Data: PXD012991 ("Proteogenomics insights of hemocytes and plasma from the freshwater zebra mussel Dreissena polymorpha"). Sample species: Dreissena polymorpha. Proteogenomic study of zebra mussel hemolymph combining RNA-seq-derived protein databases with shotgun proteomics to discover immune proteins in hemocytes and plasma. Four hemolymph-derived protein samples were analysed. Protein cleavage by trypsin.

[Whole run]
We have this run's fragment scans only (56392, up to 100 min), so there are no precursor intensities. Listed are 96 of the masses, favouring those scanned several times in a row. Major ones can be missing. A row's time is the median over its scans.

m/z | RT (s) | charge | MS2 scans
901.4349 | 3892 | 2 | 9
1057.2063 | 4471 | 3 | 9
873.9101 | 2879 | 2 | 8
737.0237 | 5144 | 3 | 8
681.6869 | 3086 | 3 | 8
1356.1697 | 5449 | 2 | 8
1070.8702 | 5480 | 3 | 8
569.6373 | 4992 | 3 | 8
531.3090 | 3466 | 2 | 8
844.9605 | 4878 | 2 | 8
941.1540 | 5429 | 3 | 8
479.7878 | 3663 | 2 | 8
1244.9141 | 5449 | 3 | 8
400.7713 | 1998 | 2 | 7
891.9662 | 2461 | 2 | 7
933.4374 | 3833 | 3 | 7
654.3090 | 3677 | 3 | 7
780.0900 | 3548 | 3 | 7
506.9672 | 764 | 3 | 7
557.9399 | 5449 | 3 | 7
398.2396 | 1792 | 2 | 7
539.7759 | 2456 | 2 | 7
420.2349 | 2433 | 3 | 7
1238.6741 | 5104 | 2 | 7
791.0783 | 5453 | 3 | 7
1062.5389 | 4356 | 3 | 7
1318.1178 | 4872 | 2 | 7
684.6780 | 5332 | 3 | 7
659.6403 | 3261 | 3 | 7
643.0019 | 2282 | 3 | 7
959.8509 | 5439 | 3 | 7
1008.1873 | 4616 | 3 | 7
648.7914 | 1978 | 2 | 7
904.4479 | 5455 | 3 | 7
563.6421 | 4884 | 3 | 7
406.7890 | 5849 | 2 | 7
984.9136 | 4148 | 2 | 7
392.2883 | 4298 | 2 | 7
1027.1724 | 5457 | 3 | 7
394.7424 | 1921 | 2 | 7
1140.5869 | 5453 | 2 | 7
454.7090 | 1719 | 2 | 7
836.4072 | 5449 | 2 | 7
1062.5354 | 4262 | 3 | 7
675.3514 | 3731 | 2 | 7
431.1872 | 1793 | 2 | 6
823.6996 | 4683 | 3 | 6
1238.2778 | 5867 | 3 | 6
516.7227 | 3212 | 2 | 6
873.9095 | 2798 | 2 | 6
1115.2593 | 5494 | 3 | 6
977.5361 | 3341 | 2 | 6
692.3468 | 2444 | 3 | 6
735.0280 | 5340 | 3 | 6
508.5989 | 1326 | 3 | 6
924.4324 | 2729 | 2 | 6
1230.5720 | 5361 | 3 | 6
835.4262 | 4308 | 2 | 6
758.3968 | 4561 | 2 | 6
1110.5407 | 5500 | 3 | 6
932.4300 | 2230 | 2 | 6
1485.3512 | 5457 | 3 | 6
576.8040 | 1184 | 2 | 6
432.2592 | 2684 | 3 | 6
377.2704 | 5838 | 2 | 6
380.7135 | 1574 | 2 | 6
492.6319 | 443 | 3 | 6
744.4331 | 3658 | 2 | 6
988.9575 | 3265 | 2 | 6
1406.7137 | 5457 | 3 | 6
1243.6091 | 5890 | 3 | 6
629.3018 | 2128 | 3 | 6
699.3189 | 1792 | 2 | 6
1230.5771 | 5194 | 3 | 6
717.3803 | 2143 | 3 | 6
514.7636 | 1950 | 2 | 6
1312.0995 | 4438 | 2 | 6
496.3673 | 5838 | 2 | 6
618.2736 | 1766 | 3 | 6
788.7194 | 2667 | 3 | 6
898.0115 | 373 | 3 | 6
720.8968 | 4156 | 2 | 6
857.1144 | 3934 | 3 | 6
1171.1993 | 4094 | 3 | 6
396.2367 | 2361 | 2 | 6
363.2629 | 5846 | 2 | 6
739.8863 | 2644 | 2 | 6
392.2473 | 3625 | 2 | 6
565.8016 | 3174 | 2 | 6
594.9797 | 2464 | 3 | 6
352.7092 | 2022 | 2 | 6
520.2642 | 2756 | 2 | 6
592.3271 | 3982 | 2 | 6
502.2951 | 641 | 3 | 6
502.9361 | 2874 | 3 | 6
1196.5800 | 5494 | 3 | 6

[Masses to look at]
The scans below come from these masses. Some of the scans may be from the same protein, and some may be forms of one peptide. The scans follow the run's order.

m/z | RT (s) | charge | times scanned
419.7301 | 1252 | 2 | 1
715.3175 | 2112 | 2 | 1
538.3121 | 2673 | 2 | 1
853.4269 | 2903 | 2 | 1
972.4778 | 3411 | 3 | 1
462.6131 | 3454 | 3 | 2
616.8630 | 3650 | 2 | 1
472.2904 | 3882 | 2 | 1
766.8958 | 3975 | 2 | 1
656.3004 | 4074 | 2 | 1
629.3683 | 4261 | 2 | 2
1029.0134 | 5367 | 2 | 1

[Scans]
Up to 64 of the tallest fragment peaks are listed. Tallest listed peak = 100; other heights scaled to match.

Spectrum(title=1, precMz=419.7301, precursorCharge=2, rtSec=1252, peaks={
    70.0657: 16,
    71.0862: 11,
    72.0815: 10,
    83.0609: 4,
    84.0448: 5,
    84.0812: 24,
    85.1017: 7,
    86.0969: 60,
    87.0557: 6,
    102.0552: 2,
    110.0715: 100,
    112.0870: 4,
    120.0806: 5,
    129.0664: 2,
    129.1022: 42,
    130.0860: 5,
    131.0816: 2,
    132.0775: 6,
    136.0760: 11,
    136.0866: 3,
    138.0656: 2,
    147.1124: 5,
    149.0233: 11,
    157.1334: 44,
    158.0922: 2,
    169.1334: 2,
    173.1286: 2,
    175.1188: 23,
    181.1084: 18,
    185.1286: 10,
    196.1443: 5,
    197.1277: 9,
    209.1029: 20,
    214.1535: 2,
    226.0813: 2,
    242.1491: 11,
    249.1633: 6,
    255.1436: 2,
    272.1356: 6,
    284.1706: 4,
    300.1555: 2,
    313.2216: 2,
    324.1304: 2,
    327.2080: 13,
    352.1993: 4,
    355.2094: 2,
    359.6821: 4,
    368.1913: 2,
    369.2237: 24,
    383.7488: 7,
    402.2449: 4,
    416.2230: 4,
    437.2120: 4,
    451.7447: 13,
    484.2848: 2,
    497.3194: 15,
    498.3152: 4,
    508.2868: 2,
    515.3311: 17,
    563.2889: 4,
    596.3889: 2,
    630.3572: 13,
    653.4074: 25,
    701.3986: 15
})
Peak annotations:
86.0969  imm. L/I
87.0557  imm. N
110.0715  imm. H
112.0870  imm. R-NH3
158.0922  y(1)-NH3
175.1188  y(1)
181.1084  a(2)
209.1029  b(2)
272.1356  y(2)-NH3
300.1555  int ADL
324.1304  b(3)
402.2449  y(3)
437.2120  b(4)
497.3194  y(4)-H2O
515.3311  y(4)
630.3572  y(5)
701.3986  y(6)
Suggested sequence: HADLLNR (confident, 99%)
Protein: FAS1 domain-containing protein (DPMN_084567, A0A9D3YET0)

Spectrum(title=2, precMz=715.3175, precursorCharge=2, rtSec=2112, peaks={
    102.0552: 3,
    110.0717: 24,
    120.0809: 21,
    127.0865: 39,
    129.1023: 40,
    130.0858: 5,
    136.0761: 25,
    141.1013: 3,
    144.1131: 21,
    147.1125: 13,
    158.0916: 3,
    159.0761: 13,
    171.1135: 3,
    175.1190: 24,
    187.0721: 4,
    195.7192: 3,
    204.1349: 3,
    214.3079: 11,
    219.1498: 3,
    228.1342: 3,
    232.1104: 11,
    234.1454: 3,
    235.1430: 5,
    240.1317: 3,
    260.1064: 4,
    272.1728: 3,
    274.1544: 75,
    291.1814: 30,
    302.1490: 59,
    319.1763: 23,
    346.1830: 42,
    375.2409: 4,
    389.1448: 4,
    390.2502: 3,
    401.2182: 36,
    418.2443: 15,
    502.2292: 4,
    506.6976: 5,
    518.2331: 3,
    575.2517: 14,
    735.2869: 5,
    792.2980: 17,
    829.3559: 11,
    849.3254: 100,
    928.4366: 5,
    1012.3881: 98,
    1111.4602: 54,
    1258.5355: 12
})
Peak annotations: none made
Suggested sequence: none found

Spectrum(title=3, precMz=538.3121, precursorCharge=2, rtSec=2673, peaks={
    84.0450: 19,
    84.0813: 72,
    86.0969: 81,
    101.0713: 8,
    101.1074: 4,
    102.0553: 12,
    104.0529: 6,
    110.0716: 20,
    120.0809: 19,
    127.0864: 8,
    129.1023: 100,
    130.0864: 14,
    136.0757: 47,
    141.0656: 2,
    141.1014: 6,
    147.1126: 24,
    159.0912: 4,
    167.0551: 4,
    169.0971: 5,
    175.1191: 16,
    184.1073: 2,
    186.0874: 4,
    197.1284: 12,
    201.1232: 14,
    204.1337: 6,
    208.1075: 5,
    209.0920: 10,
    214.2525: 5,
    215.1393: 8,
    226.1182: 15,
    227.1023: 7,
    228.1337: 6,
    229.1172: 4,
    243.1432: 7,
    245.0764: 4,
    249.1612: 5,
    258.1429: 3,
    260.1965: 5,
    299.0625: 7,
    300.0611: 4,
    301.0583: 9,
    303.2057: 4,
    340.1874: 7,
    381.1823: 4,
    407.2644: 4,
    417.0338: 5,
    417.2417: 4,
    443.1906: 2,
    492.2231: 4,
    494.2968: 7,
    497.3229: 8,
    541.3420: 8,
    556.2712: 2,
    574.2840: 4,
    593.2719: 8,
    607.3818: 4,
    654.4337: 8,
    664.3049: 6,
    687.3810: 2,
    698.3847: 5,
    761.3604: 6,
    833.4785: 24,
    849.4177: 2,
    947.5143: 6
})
Peak annotations:
84.0450  imm. E-H2O
84.0813  imm. K-NH3
86.0969  imm. L/I
101.1074  a(1)
102.0553  imm. E
120.0809  imm. F
129.1023  y(1)-H2O
130.0864  y(1)-NH3
147.1126  y(1)
226.1182  b(2)-NH3
243.1432  b(2)
260.1965  y(2)
340.1874  int PEL
407.2644  y(3)
417.2417  y(7)(2+)
494.2968  y(4)
574.2840  int PELSF
607.3818  y(5)
833.4785  y(7)
947.5143  y(8)
Suggested sequence: KNPELSFLK (confident, 99%)
Protein: FAS1 domain-containing protein (DPMN_084567, A0A9D3YET0)

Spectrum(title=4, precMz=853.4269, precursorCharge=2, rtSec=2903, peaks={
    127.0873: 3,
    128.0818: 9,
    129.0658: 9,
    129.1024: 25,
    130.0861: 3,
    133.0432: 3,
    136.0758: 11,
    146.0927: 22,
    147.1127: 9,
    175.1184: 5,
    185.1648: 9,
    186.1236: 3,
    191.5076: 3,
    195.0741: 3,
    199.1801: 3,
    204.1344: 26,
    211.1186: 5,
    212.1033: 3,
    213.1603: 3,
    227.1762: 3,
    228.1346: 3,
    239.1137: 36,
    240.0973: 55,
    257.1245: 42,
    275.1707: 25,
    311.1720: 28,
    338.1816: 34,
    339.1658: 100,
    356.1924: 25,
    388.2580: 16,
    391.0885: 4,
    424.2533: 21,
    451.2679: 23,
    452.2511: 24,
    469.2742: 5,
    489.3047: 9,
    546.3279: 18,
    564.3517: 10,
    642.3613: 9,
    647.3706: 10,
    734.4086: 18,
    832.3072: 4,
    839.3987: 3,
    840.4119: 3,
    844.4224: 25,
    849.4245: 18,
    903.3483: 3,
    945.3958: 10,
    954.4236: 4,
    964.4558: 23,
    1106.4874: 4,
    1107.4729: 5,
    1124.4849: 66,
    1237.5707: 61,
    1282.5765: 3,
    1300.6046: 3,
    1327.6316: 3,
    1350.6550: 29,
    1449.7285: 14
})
Peak annotations:
129.0658  int AG
129.1024  y(1)-H2O
130.0861  y(1)-NH3
133.0432  imm. C(cam)
147.1127  y(1)
185.1648  int VI-CO
186.1236  y(2)-H2O
199.1801  int II-CO
204.1344  y(2)
213.1603  int VI
227.1762  int II
228.1346  int QV
239.1137  b(2)-H2O
240.0973  b(2)-NH3
257.1245  b(2)
275.1707  y(3)
338.1816  b(3)-H2O
339.1658  b(3)-NH3
356.1924  b(3)
388.2580  y(4)
391.0885  int C(+57.02)DD
451.2679  b(4)-H2O
452.2511  b(4)-NH3
469.2742  b(4)
489.3047  y(5)
546.3279  y(6)
564.3517  b(5)-H2O
647.3706  y(7)
734.4086  y(8)
839.3987  b(7)-H2O
844.4224  p-H2O(2+)
849.4245  y(9)
954.4236  b(8)-H2O
964.4558  y(10)
1106.4874  y(11)-H2O
1107.4729  y(11)-NH3
1124.4849  y(11)
1237.5707  y(12)
1350.6550  y(13)
1449.7285  y(14)
Suggested sequence: QQVIIC(+57.02)DDSTGTLAGK (confident, 99%)
Protein: Profilin (DPMN_138957, A0A9D4G4V5)

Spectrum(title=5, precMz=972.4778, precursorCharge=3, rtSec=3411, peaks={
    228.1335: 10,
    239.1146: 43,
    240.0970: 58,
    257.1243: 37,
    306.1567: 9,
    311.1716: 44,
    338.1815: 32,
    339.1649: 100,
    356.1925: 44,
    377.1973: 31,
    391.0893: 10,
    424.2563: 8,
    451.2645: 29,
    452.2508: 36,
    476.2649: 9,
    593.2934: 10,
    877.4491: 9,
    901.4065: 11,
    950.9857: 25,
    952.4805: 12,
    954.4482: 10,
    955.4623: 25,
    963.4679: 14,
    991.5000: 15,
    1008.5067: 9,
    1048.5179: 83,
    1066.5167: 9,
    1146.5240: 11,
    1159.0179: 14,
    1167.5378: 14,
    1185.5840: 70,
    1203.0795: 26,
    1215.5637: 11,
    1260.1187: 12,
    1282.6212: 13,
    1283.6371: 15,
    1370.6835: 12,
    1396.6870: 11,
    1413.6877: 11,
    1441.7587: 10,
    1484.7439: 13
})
Peak annotations: none made
Suggested sequence: no reliable match

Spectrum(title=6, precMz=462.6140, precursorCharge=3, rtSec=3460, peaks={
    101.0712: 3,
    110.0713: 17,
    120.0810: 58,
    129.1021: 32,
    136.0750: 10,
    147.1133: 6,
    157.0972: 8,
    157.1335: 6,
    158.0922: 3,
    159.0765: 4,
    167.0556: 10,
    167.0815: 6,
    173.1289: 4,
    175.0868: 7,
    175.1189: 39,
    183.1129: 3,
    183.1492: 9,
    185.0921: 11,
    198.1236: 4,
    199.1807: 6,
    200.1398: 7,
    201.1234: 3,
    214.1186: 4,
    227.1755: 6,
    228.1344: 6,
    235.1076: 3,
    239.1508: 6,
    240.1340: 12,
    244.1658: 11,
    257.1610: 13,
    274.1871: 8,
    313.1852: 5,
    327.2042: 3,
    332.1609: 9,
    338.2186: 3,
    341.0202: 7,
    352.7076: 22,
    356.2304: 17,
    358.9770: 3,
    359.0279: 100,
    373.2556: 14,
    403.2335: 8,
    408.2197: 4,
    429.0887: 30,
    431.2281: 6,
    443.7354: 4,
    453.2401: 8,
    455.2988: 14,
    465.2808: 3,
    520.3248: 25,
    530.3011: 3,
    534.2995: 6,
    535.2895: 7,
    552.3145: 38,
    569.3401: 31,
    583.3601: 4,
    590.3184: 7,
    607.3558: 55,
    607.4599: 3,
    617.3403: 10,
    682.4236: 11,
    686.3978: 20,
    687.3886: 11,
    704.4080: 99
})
Peak annotations:
101.0712  imm. Q
120.0810  b(2)-H2O(2+)
157.0972  int PS-CO
158.0922  y(1)-NH3
167.0815  int PS-H2O
175.1189  y(1)
185.0921  int PS
200.1398  int QV-CO
214.1186  int VN
228.1344  int QV
235.1076  int SF
239.1508  b(2)-H2O
240.1340  b(2)-NH3
257.1610  b(2)
274.1871  y(2)
313.1852  int VVN
327.2042  int QVV
332.1609  int PSF
338.2186  b(3)-H2O
352.7076  y(6)(2+)
356.2304  b(3)
373.2556  y(3)
431.2281  int PSFV
455.2988  b(4)
520.3248  y(4)
530.3011  int PSFVV
552.3145  b(5)-NH3
569.3401  b(5)
607.3558  y(5)
682.4236  b(6)
686.3978  y(6)-H2O
687.3886  y(6)-NH3
704.4080  y(6)
Suggested sequence: KQVVNIPSFVVR (confident, 99%)
Protein: Small ribosomal subunit protein uS4 (DPMN_034280, A0A9D4M7K8)

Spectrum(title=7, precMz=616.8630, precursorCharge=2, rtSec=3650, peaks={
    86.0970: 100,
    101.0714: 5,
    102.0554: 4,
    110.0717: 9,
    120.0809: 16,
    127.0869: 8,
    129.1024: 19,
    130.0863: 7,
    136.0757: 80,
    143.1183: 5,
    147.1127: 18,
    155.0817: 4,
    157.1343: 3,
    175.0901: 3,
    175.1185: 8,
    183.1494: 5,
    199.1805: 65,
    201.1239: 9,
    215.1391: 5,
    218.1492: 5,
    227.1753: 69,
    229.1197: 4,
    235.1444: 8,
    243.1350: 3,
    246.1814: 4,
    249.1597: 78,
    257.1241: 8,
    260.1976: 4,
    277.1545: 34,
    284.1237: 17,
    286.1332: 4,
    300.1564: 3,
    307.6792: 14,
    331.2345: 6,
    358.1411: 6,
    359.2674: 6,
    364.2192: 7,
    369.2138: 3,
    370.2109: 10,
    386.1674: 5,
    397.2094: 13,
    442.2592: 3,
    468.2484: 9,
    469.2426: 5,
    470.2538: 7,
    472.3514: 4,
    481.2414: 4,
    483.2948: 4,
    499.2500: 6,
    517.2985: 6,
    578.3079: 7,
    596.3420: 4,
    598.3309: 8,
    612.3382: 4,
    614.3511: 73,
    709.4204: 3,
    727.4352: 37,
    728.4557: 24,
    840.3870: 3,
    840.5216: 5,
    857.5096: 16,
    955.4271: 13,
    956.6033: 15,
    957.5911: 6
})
Peak annotations:
86.0970  imm. L/I
101.0714  imm. Q
102.0554  imm. E
129.1024  y(1)-H2O
130.0863  y(1)-NH3
136.0757  imm. Y
147.1127  y(1)
246.1814  y(2)
249.1597  a(2)
257.1241  int GAQ
277.1545  b(2)
359.2674  y(3)
370.2109  int GAQI
386.1674  int EGAQ
472.3514  y(4)
857.5096  y(8)
Suggested sequence: LYVEGAQIIVK (probable, 90%)
Protein: FAS1 domain-containing protein (DPMN_084567, A0A9D3YET0)

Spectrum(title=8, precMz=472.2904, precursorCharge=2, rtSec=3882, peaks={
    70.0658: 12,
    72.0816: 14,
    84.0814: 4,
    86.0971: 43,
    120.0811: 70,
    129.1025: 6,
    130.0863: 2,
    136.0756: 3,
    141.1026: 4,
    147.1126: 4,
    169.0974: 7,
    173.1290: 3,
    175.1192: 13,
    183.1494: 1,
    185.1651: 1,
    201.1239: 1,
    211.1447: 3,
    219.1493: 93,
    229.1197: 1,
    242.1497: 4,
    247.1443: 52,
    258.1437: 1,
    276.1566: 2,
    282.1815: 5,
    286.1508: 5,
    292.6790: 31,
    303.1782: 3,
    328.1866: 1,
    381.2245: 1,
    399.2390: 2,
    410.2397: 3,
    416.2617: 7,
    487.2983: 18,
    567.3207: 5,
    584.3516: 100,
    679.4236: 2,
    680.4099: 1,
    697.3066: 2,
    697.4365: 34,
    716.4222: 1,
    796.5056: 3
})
Peak annotations:
70.0658  imm. P
72.0816  imm. V
86.0971  imm. L/I
120.0811  imm. F
141.1026  int PA-CO
169.0974  int PA
175.1192  y(1)
183.1494  int LP-CO
211.1447  int LP
219.1493  a(2)
242.1497  int LQ
247.1443  b(2)
282.1815  int LPA
286.1508  y(2)-NH3
292.6790  y(5)(2+)
303.1782  y(2)
399.2390  y(3)-NH3
410.2397  int PALQ
416.2617  y(3)
487.2983  y(4)
567.3207  y(5)-NH3
584.3516  y(5)
680.4099  y(6)-NH3
697.4365  y(6)
796.5056  y(7)
Suggested sequence: FVLPALQR (confident, 99%)
Protein: FAS1 domain-containing protein (DPMN_084567, A0A9D3YET0)

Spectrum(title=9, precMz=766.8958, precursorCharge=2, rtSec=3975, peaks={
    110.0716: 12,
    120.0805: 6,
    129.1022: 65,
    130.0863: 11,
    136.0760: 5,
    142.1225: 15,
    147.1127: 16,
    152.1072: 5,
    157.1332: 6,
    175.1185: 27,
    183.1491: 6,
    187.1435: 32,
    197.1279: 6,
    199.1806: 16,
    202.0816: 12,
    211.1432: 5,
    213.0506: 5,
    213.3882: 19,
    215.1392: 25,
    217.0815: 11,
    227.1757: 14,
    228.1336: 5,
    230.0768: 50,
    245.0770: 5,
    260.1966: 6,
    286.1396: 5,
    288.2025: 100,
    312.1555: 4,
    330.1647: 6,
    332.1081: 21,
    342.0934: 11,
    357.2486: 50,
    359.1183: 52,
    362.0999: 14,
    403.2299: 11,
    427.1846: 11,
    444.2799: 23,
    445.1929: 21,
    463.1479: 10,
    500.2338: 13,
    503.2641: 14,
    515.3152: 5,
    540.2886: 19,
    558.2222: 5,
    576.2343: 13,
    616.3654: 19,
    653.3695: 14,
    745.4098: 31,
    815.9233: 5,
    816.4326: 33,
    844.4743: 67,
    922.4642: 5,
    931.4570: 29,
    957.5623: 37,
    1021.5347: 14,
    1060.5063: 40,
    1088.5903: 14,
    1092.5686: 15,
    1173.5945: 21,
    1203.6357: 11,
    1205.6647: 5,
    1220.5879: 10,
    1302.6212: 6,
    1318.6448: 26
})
Peak annotations:
129.1022  y(1)-H2O
130.0863  y(1)-NH3
147.1127  y(1)
187.1435  a(2)
197.1279  b(2)-H2O
215.1392  b(2)
260.1966  y(2)
312.1555  b(3)-H2O
330.1647  b(3)
332.1081  int TDD
357.2486  y(3)
362.0999  int DDM
427.1846  b(4)-H2O
444.2799  y(4)
445.1929  b(4)
463.1479  int TDDM
515.3152  y(5)
558.2222  b(5)-H2O
576.2343  b(5)
616.3654  y(6)
745.4098  y(7)
844.4743  y(8)
957.5623  y(9)
1088.5903  y(10)
1203.6357  y(11)
1318.6448  y(12)
Suggested sequence: LTDDMIVETASPLK (confident, 99%)
Protein: FAS1 domain-containing protein (DPMN_084567, A0A9D3YET0)
Likely co-fragmented peptide: NDELEDYLHDIR (2+, m/z 766.35): y(1) 175.1185, b(2) 230.0768, y(2) 288.2025, b(3) 359.1183, y(3) 403.2299, y(4) 540.2886, y(5) 653.3695, y(6) 816.4326, y(7) 931.4570, y(8) 1060.5063, y(9) 1173.5945

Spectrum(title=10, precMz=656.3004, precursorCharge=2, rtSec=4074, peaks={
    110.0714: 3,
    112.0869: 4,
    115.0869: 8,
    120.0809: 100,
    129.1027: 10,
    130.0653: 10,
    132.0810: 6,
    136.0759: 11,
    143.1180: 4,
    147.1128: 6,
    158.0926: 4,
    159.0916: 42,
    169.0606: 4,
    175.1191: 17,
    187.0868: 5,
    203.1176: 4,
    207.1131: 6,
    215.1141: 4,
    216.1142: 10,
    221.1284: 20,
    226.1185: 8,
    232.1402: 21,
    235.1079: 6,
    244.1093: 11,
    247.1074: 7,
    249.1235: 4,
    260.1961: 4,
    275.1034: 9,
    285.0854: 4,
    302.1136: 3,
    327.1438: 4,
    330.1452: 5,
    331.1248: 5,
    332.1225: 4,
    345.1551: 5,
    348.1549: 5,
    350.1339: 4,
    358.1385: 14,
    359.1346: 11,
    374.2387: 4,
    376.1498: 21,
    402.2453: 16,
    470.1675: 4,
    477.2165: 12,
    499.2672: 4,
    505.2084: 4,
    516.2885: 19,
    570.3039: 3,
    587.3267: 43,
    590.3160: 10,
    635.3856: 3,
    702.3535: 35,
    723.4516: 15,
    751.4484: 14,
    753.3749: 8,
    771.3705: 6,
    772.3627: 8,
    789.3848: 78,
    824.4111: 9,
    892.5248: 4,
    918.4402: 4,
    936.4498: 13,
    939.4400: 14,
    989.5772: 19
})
Peak annotations:
129.1027  y(1)-H2O
136.0759  imm. Y
147.1128  y(1)
159.0916  imm. W
169.0606  b(2)-H2O
260.1961  y(2)
345.1551  a(3)
374.2387  y(3)
470.1675  b(4)-H2O
590.3160  y(5)
753.3749  y(6)
824.4111  y(7)
939.4400  y(8)
Suggested sequence: (+42.01)-SGWDAYSENIK (probable, 90%)
Protein: Profilin (DPMN_138957, A0A9D4G4V5)
Likely co-fragmented peptide: GLVREPVPQPGSIYLLAR (3+, m/z 655.71): y(1) 175.1191, y(5) 635.3856, b(7) 751.4484, y(8) 892.5248, y(9) 989.5772

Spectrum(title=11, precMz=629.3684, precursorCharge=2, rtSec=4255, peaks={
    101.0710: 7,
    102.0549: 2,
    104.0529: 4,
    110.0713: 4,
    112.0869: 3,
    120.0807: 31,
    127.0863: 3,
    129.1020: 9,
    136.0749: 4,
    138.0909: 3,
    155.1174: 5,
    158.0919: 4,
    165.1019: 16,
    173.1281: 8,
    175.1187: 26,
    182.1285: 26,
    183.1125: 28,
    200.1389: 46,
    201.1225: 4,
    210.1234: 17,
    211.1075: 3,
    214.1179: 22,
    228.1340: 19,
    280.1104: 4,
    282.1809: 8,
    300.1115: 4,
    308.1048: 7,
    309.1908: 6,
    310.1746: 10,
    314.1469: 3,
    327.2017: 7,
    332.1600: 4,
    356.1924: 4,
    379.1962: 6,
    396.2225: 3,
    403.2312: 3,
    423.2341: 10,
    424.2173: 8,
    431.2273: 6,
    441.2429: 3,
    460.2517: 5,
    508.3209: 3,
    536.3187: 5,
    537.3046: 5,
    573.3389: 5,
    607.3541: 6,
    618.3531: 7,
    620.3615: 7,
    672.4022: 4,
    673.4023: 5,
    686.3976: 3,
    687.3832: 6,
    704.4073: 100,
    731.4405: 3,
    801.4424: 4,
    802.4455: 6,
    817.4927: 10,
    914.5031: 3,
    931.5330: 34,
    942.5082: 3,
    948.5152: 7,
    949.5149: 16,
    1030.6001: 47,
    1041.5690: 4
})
Relative to scan 6, the neutral mass is about 128.10 Da lighter. Recurring here: that scan's y(1), y(5) and y(6). Moved by the same mass: that scan's b(3) to 228.1340 (b(2) here), b(4) to 327.2017 (b(3) here), b(5) to 441.2429 (b(4) here).
Peak annotations:
101.0710  a(1)
112.0869  imm. R-NH3
120.0807  imm. F
158.0919  y(1)-NH3
175.1187  y(1)
200.1389  a(2)
210.1234  b(2)-H2O
211.1075  b(2)-NH3
214.1179  int VN
228.1340  b(2)
309.1908  b(3)-H2O
310.1746  b(3)-NH3
314.1469  int PSF-H2O
327.2017  b(3)
332.1600  int PSF
423.2341  b(4)-H2O
424.2173  b(4)-NH3
431.2273  int PSFV
441.2429  b(4)
536.3187  b(5)-H2O
537.3046  b(5)-NH3
607.3541  y(5)
620.3615  p-H2O(2+)
686.3976  y(6)-H2O
687.3832  y(6)-NH3
704.4073  y(6)
817.4927  y(7)
914.5031  y(8)-NH3
931.5330  y(8)
1030.6001  y(9)
Suggested sequence: QVVNIPSFVVR (confident, 99%)
Protein: Small ribosomal subunit protein uS4 (DPMN_034280, A0A9D4M7K8)

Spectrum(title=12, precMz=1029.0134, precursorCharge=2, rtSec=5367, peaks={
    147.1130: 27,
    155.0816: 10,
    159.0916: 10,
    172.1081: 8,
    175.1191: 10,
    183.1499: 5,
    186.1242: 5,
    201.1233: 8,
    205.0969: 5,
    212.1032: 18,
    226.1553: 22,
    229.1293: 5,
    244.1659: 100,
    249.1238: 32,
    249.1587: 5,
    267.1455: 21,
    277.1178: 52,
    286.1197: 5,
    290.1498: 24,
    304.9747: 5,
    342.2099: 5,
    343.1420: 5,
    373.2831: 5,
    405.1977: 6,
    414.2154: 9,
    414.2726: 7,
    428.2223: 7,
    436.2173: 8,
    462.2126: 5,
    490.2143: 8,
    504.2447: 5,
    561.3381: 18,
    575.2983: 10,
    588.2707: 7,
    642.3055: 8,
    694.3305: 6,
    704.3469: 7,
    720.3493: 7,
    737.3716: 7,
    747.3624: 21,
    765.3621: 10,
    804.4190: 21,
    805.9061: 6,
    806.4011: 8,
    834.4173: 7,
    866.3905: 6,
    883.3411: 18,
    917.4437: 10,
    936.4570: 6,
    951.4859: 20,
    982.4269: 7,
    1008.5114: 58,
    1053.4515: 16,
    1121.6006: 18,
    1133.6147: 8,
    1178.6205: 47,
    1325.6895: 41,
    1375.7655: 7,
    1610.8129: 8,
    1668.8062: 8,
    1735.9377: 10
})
Peak annotations:
147.1130  y(1)
155.0816  int GP
205.0969  int FG
212.1032  int GPG
226.1553  y(2)-H2O
244.1659  y(2)
249.1238  a(2)
277.1178  b(2)
286.1197  int PGM
343.1420  int GPGM
414.2726  y(4)
490.2143  int PGMFG
561.3381  y(5)
720.3493  y(14)-NH3(2+)
804.4190  y(8)
805.9061  y(16)(2+)
806.4011  y(16)(2+) M+1
834.4173  y(17)(2+)
951.4859  y(9)
1008.5114  y(10)
1121.6006  y(11)
1178.6205  y(12)
1325.6895  y(13)
1610.8129  y(16)
Suggested sequence: FEIGPGMFGLGFGGEFGLPK (confident, 99%)
Protein: FAS1 domain-containing protein (DPMN_084567, A0A9D3YET0)

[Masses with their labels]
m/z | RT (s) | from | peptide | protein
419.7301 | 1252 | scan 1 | HADLLNR | FAS1 domain-containing protein (A0A9D3YET0)
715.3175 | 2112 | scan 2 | unknown | -
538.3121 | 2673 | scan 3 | KNPELSFLK | FAS1 domain-containing protein (A0A9D3YET0)
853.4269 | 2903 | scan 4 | QQVIIC(+57.02)DDSTGTLAGK | Profilin (A0A9D4G4V5)
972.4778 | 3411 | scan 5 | unknown | -
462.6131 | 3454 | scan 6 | KQVVNIPSFVVR | Small ribosomal subunit protein uS4 (A0A9D4M7K8)
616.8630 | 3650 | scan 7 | LYVEGAQIIVK | FAS1 domain-containing protein (A0A9D3YET0)
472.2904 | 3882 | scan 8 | FVLPALQR | FAS1 domain-containing protein (A0A9D3YET0)
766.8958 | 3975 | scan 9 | LTDDMIVETASPLK | FAS1 domain-containing protein (A0A9D3YET0)
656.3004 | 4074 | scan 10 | (+42.01)-SGWDAYSENIK | Profilin (A0A9D4G4V5)
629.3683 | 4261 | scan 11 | QVVNIPSFVVR | Small ribosomal subunit protein uS4 (A0A9D4M7K8)
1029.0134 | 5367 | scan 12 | FEIGPGMFGLGFGGEFGLPK | FAS1 domain-containing protein (A0A9D3YET0)

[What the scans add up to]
- Scans 1, 3, 7, 8, 9 and 12: 6 peptides of FAS1 domain-containing protein (DPMN_084567, A0A9D3YET0). These scans cover residues 86-105, 250-257, 303-316, 370-378, 409-415 and 465-475 of its 794 residues.
- Scans 4 and 10: 2 peptides of Profilin (DPMN_138957, A0A9D4G4V5). These scans cover residues 2-12 and 69-84 of its 130 residues.
- Scans 6 and 11: 2 peptides of Small ribosomal subunit protein uS4 (DPMN_034280, A0A9D4M7K8). These scans cover residues 48-59 of its 101 residues.